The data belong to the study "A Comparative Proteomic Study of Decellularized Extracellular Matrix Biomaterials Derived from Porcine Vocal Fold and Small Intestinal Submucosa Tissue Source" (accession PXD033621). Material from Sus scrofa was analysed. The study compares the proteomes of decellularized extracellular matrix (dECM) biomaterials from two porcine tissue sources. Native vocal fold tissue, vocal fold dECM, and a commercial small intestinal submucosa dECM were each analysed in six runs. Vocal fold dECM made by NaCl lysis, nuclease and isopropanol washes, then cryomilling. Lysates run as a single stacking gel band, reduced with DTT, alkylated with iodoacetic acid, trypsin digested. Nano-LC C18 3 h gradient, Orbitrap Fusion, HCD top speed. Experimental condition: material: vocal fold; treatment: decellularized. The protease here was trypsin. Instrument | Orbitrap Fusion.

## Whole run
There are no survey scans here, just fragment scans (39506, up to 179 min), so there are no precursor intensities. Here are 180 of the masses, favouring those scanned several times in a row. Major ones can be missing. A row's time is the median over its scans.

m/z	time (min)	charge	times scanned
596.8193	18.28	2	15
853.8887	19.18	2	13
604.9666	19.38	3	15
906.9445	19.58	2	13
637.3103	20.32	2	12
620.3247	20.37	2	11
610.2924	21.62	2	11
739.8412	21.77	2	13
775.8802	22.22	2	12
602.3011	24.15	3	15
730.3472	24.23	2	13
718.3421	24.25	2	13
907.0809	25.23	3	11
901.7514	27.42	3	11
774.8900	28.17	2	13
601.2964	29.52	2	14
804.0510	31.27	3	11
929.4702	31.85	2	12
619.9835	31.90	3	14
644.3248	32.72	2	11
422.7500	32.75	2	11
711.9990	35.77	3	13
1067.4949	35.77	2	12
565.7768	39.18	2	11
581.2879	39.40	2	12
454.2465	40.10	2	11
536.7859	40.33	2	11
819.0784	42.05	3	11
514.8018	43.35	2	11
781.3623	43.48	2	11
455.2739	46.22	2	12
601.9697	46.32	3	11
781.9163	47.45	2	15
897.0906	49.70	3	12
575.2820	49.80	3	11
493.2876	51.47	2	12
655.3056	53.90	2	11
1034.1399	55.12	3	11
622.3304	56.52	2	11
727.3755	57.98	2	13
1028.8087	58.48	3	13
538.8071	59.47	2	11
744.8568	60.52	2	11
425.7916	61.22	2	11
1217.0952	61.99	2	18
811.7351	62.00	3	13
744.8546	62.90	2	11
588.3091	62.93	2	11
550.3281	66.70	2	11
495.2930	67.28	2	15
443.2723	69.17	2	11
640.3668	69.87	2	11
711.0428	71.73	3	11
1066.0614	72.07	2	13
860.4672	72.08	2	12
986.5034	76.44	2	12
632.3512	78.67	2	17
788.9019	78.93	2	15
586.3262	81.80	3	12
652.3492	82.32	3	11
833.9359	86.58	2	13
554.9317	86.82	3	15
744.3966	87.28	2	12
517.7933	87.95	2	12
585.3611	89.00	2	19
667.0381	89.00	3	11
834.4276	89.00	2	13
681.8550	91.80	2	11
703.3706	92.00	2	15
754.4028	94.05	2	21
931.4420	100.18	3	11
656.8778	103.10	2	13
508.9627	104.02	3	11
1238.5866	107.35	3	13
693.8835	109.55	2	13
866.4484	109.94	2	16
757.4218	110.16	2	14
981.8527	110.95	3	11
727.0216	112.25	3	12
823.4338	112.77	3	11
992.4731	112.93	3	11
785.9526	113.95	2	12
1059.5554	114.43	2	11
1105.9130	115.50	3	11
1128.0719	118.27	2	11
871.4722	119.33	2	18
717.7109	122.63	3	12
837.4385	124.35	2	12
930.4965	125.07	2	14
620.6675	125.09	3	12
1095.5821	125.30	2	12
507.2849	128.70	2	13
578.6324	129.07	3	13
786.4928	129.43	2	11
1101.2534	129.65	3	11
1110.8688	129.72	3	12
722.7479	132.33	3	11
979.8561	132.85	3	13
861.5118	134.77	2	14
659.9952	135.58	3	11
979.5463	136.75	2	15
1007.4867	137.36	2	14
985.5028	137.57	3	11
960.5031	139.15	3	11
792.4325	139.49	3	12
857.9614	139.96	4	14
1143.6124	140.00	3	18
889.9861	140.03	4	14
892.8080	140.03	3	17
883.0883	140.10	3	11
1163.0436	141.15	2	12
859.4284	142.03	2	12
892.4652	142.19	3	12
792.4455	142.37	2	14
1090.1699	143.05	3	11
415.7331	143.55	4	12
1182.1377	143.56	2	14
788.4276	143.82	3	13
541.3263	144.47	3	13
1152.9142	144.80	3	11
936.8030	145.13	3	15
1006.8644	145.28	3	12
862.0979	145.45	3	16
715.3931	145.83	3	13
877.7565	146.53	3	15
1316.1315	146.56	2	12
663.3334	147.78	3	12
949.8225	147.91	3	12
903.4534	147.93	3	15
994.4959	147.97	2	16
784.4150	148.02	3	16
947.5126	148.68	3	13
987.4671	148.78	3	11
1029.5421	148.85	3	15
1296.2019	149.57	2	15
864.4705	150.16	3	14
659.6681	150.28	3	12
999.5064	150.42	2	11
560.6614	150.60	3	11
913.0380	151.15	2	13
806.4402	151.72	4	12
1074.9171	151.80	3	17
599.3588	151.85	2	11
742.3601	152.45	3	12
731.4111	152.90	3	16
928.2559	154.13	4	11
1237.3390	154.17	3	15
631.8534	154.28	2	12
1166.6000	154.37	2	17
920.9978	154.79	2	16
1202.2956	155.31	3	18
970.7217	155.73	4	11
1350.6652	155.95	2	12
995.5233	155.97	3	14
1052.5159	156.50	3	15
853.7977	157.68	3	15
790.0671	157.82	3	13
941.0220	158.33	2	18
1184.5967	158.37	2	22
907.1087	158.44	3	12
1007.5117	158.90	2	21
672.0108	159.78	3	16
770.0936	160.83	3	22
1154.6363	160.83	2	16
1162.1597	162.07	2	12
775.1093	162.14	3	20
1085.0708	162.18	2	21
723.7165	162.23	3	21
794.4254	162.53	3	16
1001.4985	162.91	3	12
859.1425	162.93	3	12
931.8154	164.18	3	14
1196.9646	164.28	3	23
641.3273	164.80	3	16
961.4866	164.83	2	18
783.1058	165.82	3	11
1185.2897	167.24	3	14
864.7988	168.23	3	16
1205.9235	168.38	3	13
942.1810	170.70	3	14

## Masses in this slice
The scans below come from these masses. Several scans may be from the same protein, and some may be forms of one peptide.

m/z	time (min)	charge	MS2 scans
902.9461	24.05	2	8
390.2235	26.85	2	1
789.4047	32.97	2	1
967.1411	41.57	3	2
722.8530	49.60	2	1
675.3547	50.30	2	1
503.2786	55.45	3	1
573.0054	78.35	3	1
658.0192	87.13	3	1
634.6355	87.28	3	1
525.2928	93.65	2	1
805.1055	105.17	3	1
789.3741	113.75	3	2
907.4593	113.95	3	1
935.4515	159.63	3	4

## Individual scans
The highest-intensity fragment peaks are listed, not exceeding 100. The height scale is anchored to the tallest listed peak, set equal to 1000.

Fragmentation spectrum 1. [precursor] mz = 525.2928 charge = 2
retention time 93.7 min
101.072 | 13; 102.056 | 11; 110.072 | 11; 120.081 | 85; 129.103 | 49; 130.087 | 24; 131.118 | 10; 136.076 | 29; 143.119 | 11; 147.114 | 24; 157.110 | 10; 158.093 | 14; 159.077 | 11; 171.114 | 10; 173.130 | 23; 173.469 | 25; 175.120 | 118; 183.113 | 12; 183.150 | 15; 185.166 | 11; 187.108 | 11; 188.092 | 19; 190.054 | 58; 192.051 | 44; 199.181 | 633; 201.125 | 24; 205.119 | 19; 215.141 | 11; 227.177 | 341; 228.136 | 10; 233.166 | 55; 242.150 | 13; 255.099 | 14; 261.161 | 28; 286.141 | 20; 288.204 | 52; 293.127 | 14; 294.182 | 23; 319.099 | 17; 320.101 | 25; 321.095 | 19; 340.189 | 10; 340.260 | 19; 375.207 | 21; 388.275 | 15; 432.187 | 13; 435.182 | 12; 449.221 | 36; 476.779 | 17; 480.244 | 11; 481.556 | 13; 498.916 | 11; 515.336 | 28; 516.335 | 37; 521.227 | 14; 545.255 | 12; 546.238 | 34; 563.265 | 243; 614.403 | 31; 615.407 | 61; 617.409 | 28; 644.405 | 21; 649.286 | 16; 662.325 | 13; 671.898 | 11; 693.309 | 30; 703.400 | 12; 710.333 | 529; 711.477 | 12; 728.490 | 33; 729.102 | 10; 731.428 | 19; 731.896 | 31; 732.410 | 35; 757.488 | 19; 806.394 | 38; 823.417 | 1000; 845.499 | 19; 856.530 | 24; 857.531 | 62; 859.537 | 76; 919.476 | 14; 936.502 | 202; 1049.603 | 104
Shortlist:
1. ILLFNC(+58.01)LR (99%)
Protein: Sushi domain-containing protein (CD55, A0A8D1VVP0)
What each peak is: y(6) at 823.417, a(2) at 199.181, y(5) at 710.333, b(2) at 227.177, y(4) at 563.265, y(7) at 936.502, y(1) at 175.120, immonium F at 120.081, int LF-CO at 233.166, y(2) at 288.204, y(6)-NH3 at 806.394, y(3) at 449.221, y(4)-NH3 at 546.238, y(5)-NH3 at 693.309, int LF at 261.161, int LFN at 375.207, b(3) at 340.260, y(1)-NH3 at 158.093, y(7)-NH3 at 919.476, y(4)-H2O at 545.255, y(1)-H2O at 157.110

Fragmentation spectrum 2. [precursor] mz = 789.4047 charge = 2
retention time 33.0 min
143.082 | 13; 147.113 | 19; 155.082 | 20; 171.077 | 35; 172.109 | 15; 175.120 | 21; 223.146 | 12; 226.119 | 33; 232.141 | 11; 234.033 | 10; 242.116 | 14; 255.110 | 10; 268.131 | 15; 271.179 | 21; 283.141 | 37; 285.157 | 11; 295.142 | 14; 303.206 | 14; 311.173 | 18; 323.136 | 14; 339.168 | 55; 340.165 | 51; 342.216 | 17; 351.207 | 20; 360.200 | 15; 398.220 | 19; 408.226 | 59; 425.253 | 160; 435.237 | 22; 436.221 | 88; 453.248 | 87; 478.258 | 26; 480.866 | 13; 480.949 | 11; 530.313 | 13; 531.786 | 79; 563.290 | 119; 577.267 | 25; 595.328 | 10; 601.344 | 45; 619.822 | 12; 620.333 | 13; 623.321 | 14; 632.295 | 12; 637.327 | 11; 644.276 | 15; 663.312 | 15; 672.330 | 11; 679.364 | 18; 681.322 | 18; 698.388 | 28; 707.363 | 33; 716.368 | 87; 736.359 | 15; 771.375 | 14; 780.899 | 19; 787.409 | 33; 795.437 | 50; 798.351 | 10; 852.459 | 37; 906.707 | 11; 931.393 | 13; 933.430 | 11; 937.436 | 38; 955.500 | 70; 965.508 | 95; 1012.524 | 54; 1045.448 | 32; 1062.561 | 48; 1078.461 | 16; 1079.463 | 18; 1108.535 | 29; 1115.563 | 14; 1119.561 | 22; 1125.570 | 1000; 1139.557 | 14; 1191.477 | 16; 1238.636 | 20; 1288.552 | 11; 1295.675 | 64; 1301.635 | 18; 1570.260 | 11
Shortlist:
1. GPQGLP(+15.99)GPAGEAGIQGR (90%)
Protein: Collagen type VI alpha 6 chain (COL6A6, A0A8D1BDC1)
What each peak is: y(12) at 1125.570, a(5) at 425.253, y(12)(2+) at 563.290, b(5)-NH3 at 436.221, b(5) at 453.248, y(10) at 955.500, y(14) at 1295.675, int P(+15.99)GPA at 339.168, y(11) at 1012.524, b(4) at 340.165, y(6) at 601.344, b(3) at 283.141, int P(+15.99)G at 171.077, int PQ at 226.119, y(8) at 787.409, y(12)-NH3 at 1108.535, y(10)(2+) at 478.258, b(5)-H2O at 435.237, y(1) at 175.120, b(2) at 155.082, precursor-NH3(2+) at 780.899, y(3) at 360.200, int P(+15.99)GP at 268.131, b(4)-NH3 at 323.136, b(7) at 623.321, int P(+15.99)G-CO at 143.082, y(5) at 530.313, y(2) at 232.141

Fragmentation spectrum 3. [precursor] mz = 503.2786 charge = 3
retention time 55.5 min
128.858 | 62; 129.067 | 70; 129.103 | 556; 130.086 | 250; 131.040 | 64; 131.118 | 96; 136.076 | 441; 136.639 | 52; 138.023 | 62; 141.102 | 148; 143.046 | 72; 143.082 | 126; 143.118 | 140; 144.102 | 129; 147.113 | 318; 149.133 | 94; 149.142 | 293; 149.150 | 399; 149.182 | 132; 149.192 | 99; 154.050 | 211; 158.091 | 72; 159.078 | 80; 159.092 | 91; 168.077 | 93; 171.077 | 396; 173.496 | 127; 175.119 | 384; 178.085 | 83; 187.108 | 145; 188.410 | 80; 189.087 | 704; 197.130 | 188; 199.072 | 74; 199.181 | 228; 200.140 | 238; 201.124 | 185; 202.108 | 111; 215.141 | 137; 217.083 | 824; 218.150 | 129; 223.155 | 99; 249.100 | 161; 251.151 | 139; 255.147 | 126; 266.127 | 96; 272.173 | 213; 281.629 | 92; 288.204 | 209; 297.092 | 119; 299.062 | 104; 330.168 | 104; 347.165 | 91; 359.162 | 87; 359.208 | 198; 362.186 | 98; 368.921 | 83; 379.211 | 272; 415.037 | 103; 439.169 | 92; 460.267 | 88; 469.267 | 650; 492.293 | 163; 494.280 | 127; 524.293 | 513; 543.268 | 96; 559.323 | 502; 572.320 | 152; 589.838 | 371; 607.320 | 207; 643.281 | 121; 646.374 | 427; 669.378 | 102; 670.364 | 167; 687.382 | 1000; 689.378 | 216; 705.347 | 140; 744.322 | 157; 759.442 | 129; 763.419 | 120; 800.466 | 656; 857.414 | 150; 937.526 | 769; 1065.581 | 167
Shortlist:
1. SEILQHIQSLSPR (99%)
Protein: Collagen type VI alpha 6 chain (COL6A6, A0A8D1BDC1)
What each peak is: y(6) at 687.382, b(2) at 217.083, y(8) at 937.526, a(2) at 189.087, y(7) at 800.466, y(8)(2+) at 469.267, y(9)-H2O(2+) at 524.293, y(5) at 559.323, y(1) at 175.119, y(10)(2+) at 589.838, int LQH at 379.211, y(2) at 272.173, y(3) at 359.208, int SL at 201.124, y(9) at 1065.581, int ILQH at 492.293, int HI at 251.151, y(2)-NH3 at 255.147, b(3) at 330.168, int HI-CO at 223.155, int QH at 266.127, b(2)-H2O at 199.072, y(1)-NH3 at 158.091

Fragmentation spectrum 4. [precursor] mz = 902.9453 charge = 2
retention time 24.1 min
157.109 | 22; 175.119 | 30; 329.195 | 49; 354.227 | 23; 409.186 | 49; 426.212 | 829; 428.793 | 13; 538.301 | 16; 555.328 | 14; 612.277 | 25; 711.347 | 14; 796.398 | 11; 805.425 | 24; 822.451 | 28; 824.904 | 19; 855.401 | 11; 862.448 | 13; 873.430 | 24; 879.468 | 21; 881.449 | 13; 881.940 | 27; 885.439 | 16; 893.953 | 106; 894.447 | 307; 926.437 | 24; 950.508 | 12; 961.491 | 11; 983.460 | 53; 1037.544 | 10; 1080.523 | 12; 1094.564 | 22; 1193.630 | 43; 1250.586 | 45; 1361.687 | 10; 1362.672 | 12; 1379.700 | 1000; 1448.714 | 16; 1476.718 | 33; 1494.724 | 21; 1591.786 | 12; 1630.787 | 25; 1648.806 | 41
Shortlist: unknown

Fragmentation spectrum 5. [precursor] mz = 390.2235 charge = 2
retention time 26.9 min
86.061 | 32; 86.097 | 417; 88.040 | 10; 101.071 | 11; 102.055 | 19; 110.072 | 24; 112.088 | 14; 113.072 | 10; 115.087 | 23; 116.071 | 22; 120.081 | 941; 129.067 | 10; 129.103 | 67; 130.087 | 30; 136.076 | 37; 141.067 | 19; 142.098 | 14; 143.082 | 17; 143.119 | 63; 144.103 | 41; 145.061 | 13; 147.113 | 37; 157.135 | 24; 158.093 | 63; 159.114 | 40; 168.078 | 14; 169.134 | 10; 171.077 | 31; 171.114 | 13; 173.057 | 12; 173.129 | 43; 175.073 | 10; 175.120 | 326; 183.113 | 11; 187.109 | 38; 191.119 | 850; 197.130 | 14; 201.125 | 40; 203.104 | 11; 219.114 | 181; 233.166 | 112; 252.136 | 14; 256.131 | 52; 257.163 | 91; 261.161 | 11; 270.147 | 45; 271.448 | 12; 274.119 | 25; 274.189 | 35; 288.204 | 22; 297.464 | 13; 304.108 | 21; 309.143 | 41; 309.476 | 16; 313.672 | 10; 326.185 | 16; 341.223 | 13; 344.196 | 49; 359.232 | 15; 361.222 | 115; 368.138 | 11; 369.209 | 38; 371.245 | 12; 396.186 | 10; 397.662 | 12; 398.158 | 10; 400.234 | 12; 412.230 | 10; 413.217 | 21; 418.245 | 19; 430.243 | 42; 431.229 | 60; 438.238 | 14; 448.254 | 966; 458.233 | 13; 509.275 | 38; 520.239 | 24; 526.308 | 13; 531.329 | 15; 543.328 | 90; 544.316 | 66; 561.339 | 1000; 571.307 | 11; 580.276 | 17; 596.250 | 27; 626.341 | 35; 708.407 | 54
Shortlist:
1. AFISSVR (99%)
Protein: Collagen type VI alpha 6 chain (COL6A6, A0A8D1BDC1)
What each peak is: y(5) at 561.339, y(4) at 448.254, immonium F at 120.081, a(2) at 191.119, immonium L/I at 86.097, y(1) at 175.120, b(2) at 219.114, y(3) at 361.222, int FI-CO at 233.166, y(2)-NH3 at 257.163, y(5)-H2O at 543.328, y(5)-NH3 at 544.316, y(1)-NH3 at 158.093, y(4)-NH3 at 431.229, y(6) at 708.407, y(3)-NH3 at 344.196, int IS-CO at 173.129, y(4)-H2O at 430.243, int IS at 201.125, int SV-CO at 159.114, int SV at 187.109, y(2) at 274.189, immonium R-NH3 at 112.088, int FI at 261.161, int IS-H2O at 183.113, int SS at 175.073

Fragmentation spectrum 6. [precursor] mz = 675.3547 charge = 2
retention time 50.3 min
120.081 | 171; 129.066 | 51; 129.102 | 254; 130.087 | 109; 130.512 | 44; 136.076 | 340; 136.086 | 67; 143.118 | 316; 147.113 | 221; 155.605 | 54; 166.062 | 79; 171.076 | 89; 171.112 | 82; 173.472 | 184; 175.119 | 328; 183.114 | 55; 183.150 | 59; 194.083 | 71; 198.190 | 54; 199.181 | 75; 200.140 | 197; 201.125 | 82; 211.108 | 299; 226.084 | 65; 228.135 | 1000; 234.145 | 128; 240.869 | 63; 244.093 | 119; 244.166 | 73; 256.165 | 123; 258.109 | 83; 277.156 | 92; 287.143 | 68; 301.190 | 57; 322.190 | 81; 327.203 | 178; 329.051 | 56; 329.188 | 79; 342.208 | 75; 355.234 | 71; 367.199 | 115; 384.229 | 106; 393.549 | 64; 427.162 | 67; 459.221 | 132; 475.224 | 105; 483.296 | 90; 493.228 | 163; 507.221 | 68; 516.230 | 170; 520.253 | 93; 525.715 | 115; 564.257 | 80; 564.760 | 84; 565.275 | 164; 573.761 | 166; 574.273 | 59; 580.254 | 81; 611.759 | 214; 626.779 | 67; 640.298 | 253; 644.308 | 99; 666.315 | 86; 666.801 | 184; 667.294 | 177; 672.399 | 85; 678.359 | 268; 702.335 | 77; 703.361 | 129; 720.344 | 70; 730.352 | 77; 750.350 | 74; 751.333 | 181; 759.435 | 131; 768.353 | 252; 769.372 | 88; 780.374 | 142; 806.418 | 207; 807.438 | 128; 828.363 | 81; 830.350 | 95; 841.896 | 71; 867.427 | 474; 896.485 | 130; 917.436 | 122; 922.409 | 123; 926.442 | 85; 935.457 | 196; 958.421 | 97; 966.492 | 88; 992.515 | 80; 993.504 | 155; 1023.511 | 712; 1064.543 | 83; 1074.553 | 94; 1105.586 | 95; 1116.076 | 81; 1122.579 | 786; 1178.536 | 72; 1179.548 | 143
Shortlist:
1. VQVGVVQFSGDSK (99%)
Protein: Collagen type VI alpha 6 chain (COL6A6, A0A8D1BDC1)
What each peak is: b(2) at 228.135, y(11) at 1122.579, y(10) at 1023.511, y(8) at 867.427, b(2)-NH3 at 211.108, y(1)-H2O at 129.102, y(6) at 640.298, y(7) at 768.353, y(1) at 147.113, a(2) at 200.140, y(7)-NH3 at 751.333, b(3) at 327.203, immonium F at 120.081, y(5) at 493.228, y(2) at 234.145, int VGV at 256.165, b(4)-NH3 at 367.199, y(1)-NH3 at 130.087, b(4) at 384.229, b(5) at 483.296, y(9) at 966.492, y(7)-H2O at 750.350, int VGVV at 355.234

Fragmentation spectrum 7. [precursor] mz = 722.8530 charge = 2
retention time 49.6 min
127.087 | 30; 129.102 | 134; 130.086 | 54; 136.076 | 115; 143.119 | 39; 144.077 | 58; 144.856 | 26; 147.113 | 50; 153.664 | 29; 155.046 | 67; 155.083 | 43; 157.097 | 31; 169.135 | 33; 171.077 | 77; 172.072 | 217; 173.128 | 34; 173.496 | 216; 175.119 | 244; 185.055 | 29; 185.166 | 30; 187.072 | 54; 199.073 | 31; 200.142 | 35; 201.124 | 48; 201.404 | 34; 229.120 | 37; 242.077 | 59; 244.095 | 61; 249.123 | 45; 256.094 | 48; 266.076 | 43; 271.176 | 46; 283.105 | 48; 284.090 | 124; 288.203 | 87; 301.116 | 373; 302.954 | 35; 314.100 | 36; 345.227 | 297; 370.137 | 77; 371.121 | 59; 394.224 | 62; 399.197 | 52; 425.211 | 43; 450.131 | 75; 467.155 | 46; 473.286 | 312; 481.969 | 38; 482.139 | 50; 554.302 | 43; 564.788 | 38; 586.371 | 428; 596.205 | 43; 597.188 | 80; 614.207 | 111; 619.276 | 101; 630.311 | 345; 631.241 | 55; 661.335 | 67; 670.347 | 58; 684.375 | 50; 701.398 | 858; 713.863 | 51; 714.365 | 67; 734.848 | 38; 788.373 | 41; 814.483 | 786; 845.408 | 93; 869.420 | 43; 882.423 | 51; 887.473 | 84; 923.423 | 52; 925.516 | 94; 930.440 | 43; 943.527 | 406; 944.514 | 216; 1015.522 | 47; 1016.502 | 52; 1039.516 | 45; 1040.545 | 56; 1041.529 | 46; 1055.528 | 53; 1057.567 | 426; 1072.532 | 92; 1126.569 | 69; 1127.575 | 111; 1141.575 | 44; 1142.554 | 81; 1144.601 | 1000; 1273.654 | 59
Shortlist:
1. NGESNELDLQGIR (99%)
Protein: Canopy FGF signaling regulator 2 (CNPY2, A0A8D1D8B1)
What each peak is: y(10) at 1144.601, y(6) at 701.398, y(7) at 814.483, y(5) at 586.371, y(9) at 1057.567, y(8) at 943.527, b(3) at 301.116, y(4) at 473.286, y(3) at 345.227, y(1) at 175.119, b(2) at 172.072, b(3)-NH3 at 284.090, b(6)-NH3 at 614.207, y(10)-NH3 at 1127.575, y(8)-H2O at 925.516, y(2) at 288.203, b(4)-H2O at 370.137, b(2)-NH3 at 155.046, int NE at 244.095, b(4)-NH3 at 371.121, y(11) at 1273.654, a(2) at 144.077, y(9)-NH3 at 1040.545, b(6) at 631.241, int GE at 187.072, y(6)-NH3 at 684.375, b(3)-H2O at 283.105, int LD-CO at 201.124, y(2)-NH3 at 271.176, int LD at 229.120

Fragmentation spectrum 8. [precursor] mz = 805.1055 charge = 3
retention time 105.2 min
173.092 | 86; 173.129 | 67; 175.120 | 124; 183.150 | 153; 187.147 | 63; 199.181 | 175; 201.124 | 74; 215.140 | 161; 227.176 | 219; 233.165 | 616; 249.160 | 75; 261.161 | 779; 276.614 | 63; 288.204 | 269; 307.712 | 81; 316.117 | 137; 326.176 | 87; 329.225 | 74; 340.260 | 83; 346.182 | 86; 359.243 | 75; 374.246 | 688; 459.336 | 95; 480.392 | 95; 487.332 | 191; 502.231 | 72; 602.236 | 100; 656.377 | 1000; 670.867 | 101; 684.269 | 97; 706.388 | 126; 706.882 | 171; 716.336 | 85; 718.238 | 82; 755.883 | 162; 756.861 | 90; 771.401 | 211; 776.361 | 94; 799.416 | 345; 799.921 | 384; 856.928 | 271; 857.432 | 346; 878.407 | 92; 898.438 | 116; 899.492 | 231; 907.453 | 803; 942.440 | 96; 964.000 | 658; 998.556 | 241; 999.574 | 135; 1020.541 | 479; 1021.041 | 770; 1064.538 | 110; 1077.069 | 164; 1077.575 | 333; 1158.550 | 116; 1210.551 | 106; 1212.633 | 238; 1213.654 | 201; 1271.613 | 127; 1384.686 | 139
Shortlist:
1. FLILITDGEAQDVVKDPAEALR (99%)
Protein: Collagen type VI alpha 6 chain (COL6A6, A0A8D1BDC1)
What each peak is: y(6) at 656.377, y(17)(2+) at 907.453, b(2) at 261.161, y(19)(2+) 13C at 1021.041, b(3) at 374.246, y(18)(2+) at 964.000, a(2) at 233.165, y(19)(2+) at 1020.541, y(15)(2+) 13C at 799.921, y(16)(2+) 13C at 857.432, y(15)(2+) at 799.416, y(20)(2+) 13C at 1077.575, y(16)(2+) at 856.928, y(2) at 288.204, y(9) at 998.556, y(8) at 899.492, int LI at 227.176, y(7) at 771.401, b(4) at 487.332, int LI-CO at 199.181, y(20)(2+) at 1077.069, int IT at 215.140, y(13)(2+) at 706.388, y(1) at 175.120, y(17)-H2O(2+) at 898.438, y(12)(2+) at 670.867, a(4) at 459.336, int LIL at 340.260, y(3) at 359.243, int IT-CO at 187.147

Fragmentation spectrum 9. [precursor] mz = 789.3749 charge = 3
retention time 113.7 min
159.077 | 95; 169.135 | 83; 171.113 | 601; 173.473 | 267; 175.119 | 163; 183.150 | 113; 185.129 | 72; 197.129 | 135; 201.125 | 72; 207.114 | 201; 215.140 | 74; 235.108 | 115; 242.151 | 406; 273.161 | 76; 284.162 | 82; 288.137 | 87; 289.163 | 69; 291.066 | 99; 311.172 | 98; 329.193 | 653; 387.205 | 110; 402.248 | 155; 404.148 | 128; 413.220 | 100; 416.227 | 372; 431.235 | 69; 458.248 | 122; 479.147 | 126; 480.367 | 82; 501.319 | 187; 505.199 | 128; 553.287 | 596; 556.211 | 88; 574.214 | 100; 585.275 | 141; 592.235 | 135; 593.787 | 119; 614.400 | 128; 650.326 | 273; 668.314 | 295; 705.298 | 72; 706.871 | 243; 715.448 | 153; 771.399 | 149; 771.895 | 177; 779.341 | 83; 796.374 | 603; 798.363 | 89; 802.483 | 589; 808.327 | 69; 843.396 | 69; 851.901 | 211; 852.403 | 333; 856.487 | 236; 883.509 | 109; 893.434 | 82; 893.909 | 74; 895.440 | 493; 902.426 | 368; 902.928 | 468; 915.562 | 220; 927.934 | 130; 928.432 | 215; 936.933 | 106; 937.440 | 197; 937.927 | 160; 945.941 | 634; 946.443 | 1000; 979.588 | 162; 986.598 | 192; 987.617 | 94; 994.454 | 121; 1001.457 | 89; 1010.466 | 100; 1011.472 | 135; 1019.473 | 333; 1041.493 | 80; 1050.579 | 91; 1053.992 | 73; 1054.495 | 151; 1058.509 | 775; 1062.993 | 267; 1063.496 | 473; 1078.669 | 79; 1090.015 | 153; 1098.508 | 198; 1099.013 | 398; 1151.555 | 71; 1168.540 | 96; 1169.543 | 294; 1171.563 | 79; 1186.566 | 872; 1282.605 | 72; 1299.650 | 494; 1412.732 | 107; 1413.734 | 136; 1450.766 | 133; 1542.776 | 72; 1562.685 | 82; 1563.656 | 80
Shortlist:
1. GLASFSTC(+58.01)ELIQYVQDHSPGR (99%)
Protein: Collagen type VI alpha 6 chain (COL6A6, A0A8D1BDC1)
What each peak is: y(16)(2+) 13C at 946.443, y(10) at 1186.566, y(9) at 1058.509, y(3) at 329.193, y(16)(2+) at 945.941, y(7) at 796.374, b(2) at 171.113, y(5) at 553.287, y(11) at 1299.650, y(8) at 895.440, y(18)(2+) 13C at 1063.496, y(15)(2+) 13C at 902.928, b(3) at 242.151, y(19)(2+) 13C at 1099.013, y(4) at 416.227, y(15)(2+) at 902.426, y(14)(2+) 13C at 852.403, b(18)(2+) at 1019.473, y(6) at 668.314, y(10)-NH3 at 1169.543, y(11)(2+) at 650.326, y(18)(2+) at 1062.993, y(12)(2+) at 706.871, y(14)(2+) at 851.901, int SF-CO at 207.114, y(19)(2+) at 1098.508, y(16)-H2O(2+) 13C at 937.440, y(13)(2+) 13C at 771.895, y(1) at 175.119, y(18)-H2O(2+) 13C at 1054.495, y(13)(2+) at 771.399, y(10)-NH3(2+) at 585.275, y(12) 13C at 1413.734, int C(+58.01)EL at 404.148, int TC(+58.01)EL at 505.199, int STC(+58.01)E at 479.147, y(10)(2+) at 593.787, int SF at 235.108, y(12) at 1412.732, y(16)-H2O(2+) at 936.933, b(18)-H2O(2+) at 1010.466, int C(+58.01)E at 291.066, b(4)-H2O at 311.172, int AS at 159.077, y(7)-NH3 at 779.341, y(15)-NH3(2+) at 893.909, y(18)-H2O(2+) at 1053.992, int LA at 185.129, y(14)-NH3(2+) at 843.396
Likely co-fragmented peptide: KPLVIIAEDVDGEALSTLVLNR, charge 3, m/z 789.12; its peaks: y(2) at 289.163, y(3) at 402.248, y(4) at 501.319, y(5) at 614.400, y(6) at 715.448, y(7) at 802.483, y(8) at 915.562, b(9) at 979.588, y(9) at 986.598

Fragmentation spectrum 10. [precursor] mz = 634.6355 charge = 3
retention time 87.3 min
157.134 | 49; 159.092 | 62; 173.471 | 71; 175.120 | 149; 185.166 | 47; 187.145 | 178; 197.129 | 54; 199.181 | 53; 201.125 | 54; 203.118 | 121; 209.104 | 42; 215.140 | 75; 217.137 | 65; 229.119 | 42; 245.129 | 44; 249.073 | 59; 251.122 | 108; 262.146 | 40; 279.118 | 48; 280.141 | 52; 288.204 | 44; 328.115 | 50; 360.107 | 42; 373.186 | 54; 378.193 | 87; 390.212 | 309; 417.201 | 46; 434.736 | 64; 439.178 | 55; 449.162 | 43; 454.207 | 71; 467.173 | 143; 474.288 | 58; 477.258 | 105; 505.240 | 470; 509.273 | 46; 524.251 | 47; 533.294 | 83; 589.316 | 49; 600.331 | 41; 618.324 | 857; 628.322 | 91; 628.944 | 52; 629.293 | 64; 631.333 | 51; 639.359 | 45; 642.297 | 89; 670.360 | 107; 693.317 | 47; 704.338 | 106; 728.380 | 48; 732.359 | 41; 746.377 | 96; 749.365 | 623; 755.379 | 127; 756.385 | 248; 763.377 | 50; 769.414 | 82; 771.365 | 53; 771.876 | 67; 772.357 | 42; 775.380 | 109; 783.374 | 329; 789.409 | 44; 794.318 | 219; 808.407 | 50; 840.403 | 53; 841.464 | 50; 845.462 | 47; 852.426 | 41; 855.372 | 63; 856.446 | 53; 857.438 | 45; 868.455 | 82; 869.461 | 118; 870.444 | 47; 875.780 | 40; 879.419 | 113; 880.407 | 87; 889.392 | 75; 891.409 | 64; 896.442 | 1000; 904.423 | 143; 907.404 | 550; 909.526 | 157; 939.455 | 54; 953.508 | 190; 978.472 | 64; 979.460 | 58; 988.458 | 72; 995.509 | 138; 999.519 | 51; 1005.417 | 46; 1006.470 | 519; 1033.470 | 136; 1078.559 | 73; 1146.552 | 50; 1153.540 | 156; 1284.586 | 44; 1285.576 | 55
Shortlist:
1. C(+58.01)PAHPTELVFMLDQSR (99%)
Protein: Collagen type VI alpha 6 chain (COL6A6, A0A8D1BDC1)
What each peak is: y(7) at 896.442, y(5) at 618.324, y(6) at 749.365, b(8) at 907.404, b(9) at 1006.470, y(4) at 505.240, y(3) at 390.212, b(7) at 794.318, b(10) at 1153.540, y(1) at 175.120, b(4) at 467.173, y(8) at 995.509, int FM-CO at 251.122, b(8)-H2O at 889.392, b(9)-H2O at 988.458, b(8)(2+) at 454.207, y(8)-NH3 at 978.472, a(4) at 439.178, int LD-CO at 201.125, y(3)-NH3 at 373.186, int FM at 279.118, y(2)-NH3 at 245.129, b(11) at 1284.586, b(4)-H2O at 449.162, int LD at 229.119, int AH at 209.104

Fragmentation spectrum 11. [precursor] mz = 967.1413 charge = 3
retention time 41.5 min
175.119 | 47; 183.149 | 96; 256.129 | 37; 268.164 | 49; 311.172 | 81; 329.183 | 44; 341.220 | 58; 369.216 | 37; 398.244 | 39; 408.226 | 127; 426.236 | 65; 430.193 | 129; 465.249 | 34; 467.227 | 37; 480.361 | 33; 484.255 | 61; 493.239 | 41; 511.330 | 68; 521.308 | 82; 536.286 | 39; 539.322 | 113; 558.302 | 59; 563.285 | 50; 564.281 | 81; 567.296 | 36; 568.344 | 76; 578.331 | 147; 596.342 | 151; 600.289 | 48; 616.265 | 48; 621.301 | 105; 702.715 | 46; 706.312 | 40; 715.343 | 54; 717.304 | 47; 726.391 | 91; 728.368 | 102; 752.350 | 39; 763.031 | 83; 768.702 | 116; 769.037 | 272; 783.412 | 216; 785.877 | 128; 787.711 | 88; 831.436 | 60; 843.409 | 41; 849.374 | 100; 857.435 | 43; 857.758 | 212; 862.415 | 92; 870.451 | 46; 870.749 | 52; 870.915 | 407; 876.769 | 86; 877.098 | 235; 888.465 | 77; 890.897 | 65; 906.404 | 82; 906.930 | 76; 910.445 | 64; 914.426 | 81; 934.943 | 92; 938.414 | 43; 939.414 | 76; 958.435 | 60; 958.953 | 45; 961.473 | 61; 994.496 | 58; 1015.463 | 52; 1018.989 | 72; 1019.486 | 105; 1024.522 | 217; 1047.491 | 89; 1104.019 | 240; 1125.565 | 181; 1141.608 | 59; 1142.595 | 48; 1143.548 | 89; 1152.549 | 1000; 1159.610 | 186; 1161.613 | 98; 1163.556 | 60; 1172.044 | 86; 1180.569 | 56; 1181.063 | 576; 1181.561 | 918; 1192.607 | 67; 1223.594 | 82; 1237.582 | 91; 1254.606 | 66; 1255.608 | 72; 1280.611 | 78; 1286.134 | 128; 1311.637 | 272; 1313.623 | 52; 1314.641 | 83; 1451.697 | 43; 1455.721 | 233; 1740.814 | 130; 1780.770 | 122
Shortlist: no peptide assigned

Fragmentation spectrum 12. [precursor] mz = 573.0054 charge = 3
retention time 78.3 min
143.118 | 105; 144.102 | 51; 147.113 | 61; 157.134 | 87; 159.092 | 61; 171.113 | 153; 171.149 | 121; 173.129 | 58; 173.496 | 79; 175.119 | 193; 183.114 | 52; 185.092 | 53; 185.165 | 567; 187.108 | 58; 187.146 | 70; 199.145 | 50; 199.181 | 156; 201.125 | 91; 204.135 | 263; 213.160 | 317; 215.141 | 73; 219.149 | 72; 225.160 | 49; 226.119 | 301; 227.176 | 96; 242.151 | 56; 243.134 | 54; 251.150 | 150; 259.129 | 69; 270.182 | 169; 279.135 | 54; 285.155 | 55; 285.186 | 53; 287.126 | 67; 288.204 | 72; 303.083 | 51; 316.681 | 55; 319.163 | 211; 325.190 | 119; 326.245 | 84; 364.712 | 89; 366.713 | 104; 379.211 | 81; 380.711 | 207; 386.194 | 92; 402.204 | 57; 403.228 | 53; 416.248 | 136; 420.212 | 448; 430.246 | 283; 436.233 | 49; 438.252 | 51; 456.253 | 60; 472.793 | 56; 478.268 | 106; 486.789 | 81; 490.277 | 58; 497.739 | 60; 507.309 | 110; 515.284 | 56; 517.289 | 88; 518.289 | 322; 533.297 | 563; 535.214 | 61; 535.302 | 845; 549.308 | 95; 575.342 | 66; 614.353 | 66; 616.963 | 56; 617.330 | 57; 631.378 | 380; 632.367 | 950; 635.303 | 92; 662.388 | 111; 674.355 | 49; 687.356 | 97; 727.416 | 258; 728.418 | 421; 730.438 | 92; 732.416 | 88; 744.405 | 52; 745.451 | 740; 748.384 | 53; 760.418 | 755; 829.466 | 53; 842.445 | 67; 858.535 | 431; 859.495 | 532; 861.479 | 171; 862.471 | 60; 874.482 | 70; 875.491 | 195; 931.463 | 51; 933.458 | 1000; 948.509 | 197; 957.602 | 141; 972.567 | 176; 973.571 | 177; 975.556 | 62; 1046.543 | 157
Shortlist:
1. LHQGVPQVLIVITDGK (99%)
Protein: Collagen type VI alpha 6 chain (COL6A6, A0A8D1BDC1)
What each peak is: y(6) at 632.367, b(5) at 535.302, b(7) at 760.418, y(7) at 745.451, int VL-CO at 185.165, y(5) at 533.297, y(4) at 420.212, y(8) at 858.535, y(7)-NH3 at 728.418, int VL at 213.160, int PQ at 226.119, b(8)(2+) at 430.246, y(2) at 204.135, y(3) at 319.163, b(7)(2+) at 380.711, b(9) 13C at 973.571, b(9) at 972.567, int LI-CO at 199.181, b(2) at 251.150, y(9) at 957.602, int VPQ at 325.190, a(5) at 507.309, int LI at 227.176, y(7)-NH3(2+) at 364.712, b(5)-H2O at 517.289, a(7) at 732.416, int VLI at 326.245, b(9)(2+) at 486.789, b(3) at 379.211, int IT at 215.141, int IT-CO at 187.146, y(1) at 147.113, y(2)-NH3 at 187.108, y(4)-H2O at 402.204, y(5)-H2O at 515.284, b(6)(2+) at 316.681, b(4) at 436.233

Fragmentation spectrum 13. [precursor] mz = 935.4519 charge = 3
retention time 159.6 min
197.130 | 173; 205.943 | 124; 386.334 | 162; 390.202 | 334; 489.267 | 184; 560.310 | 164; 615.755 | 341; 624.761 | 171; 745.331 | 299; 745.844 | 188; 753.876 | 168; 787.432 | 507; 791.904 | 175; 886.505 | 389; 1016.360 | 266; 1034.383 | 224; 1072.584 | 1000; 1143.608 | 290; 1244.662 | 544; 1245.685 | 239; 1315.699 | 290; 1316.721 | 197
Shortlist:
1. MQDQDEDATLTQLATAWVNLAVGGEK (90%)
Protein: Coatomer subunit epsilon (COPE, A0A8D1IM92)
What each peak is: y(10) at 1072.584, y(12) at 1244.662, y(8) at 787.432, y(9) at 886.505, y(4) at 390.202, y(11) at 1143.608, y(13) at 1315.699, b(9)-H2O at 1016.360, b(9) at 1034.383, y(5) at 489.267, y(6) at 560.310

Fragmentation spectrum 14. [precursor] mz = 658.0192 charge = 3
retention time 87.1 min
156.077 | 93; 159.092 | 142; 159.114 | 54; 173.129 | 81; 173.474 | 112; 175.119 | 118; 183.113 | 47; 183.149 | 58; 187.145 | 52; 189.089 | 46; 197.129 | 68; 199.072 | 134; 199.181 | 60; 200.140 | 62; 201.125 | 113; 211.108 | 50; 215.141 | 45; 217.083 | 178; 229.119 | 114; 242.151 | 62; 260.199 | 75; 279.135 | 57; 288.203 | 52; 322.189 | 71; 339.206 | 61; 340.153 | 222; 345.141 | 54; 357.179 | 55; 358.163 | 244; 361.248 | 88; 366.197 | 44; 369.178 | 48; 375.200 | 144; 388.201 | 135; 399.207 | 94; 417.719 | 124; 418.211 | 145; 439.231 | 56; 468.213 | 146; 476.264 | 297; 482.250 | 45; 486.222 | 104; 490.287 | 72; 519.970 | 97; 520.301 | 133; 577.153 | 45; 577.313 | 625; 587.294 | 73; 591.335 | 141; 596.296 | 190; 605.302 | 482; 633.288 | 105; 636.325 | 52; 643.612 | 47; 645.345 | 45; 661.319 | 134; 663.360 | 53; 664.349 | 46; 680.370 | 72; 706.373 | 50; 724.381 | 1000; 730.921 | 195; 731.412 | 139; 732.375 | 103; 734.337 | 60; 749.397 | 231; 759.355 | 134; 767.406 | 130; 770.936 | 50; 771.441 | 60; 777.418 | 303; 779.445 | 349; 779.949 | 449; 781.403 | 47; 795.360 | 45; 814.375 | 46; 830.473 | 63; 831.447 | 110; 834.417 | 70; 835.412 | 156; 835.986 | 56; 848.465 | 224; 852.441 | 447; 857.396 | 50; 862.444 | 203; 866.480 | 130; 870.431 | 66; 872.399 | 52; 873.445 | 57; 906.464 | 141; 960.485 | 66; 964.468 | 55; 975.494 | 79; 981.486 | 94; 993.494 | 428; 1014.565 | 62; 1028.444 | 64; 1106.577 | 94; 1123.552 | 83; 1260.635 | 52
Shortlist:
1. QITHTVSVLSEWTETLK (98%)
Protein: Collagen type VI alpha 6 chain (COL6A6, A0A8D1BDC1)
What each peak is: y(8) at 993.494, y(6) at 777.418, b(7)-H2O at 749.397, b(8)-H2O at 848.465, b(7)-H2O(2+) at 375.200, immonium W at 159.092, y(7) at 906.464, y(5) at 591.335, b(8) at 866.480, b(7) at 767.406, y(9) at 1106.577, y(3) at 361.248, y(8)-H2O at 975.494, y(2) at 260.199, y(4) at 490.287, b(6) at 680.370, b(2) at 242.151, int THTV at 439.231

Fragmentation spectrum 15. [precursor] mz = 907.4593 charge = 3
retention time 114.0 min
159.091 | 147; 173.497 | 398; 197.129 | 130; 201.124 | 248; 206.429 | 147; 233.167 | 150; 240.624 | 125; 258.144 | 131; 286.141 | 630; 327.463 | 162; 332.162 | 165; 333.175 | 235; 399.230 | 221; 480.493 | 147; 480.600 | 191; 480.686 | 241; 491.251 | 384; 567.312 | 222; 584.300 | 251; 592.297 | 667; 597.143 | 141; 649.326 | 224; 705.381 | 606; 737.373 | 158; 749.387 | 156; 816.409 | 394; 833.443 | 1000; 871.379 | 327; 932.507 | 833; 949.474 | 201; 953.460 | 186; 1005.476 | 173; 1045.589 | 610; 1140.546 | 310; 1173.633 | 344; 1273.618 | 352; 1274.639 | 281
Shortlist:
1. GIDIYSVGIGDVDDQQLVQITGTADK (90%)
Protein: Collagen type VI alpha 6 chain (COL6A6, A0A8D1BDC1)
What each peak is: y(8) at 833.443, y(9) at 932.507, y(6) at 592.297, b(3) at 286.141, y(10) at 1045.589, y(7) at 705.381, y(8)-NH3 at 816.409, y(5) at 491.251, y(11) at 1173.633, y(3) at 333.175, b(6) at 649.326, b(4) at 399.230, y(18)-H2O(2+) at 949.474, a(3) at 258.144

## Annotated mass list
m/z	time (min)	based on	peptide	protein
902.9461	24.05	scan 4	no label	-
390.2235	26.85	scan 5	AFISSVR	COL6A6
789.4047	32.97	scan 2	GPQGLP(+15.99)GPAGEAGIQGR	COL6A6
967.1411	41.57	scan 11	no label	-
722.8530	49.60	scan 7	NGESNELDLQGIR	CNPY2
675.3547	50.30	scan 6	VQVGVVQFSGDSK	COL6A6
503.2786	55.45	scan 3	SEILQHIQSLSPR	COL6A6
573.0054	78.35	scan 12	LHQGVPQVLIVITDGK	COL6A6
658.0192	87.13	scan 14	QITHTVSVLSEWTETLK	COL6A6
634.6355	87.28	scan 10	C(+58.01)PAHPTELVFMLDQSR	COL6A6
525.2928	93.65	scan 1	ILLFNC(+58.01)LR	CD55
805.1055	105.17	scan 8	FLILITDGEAQDVVKDPAEALR	COL6A6
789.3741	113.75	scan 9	GLASFSTC(+58.01)ELIQYVQDHSPGR	COL6A6
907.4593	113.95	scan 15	GIDIYSVGIGDVDDQQLVQITGTADK	COL6A6
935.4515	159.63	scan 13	MQDQDEDATLTQLATAWVNLAVGGEK	COPE

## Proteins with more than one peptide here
- Scans 2, 3, 5, 6, 8, 9, 10, 12, 14 and 15: 10 peptides of Collagen type VI alpha 6 chain (COL6A6, A0A8D1BDC1). These scans cover residues 288-300, 408-424, 657-669, 723-744, 905-920, 1127-1152, 1601-1617, 1723-1743, 1749-1764 and 2159-2165 of its 2268 residues.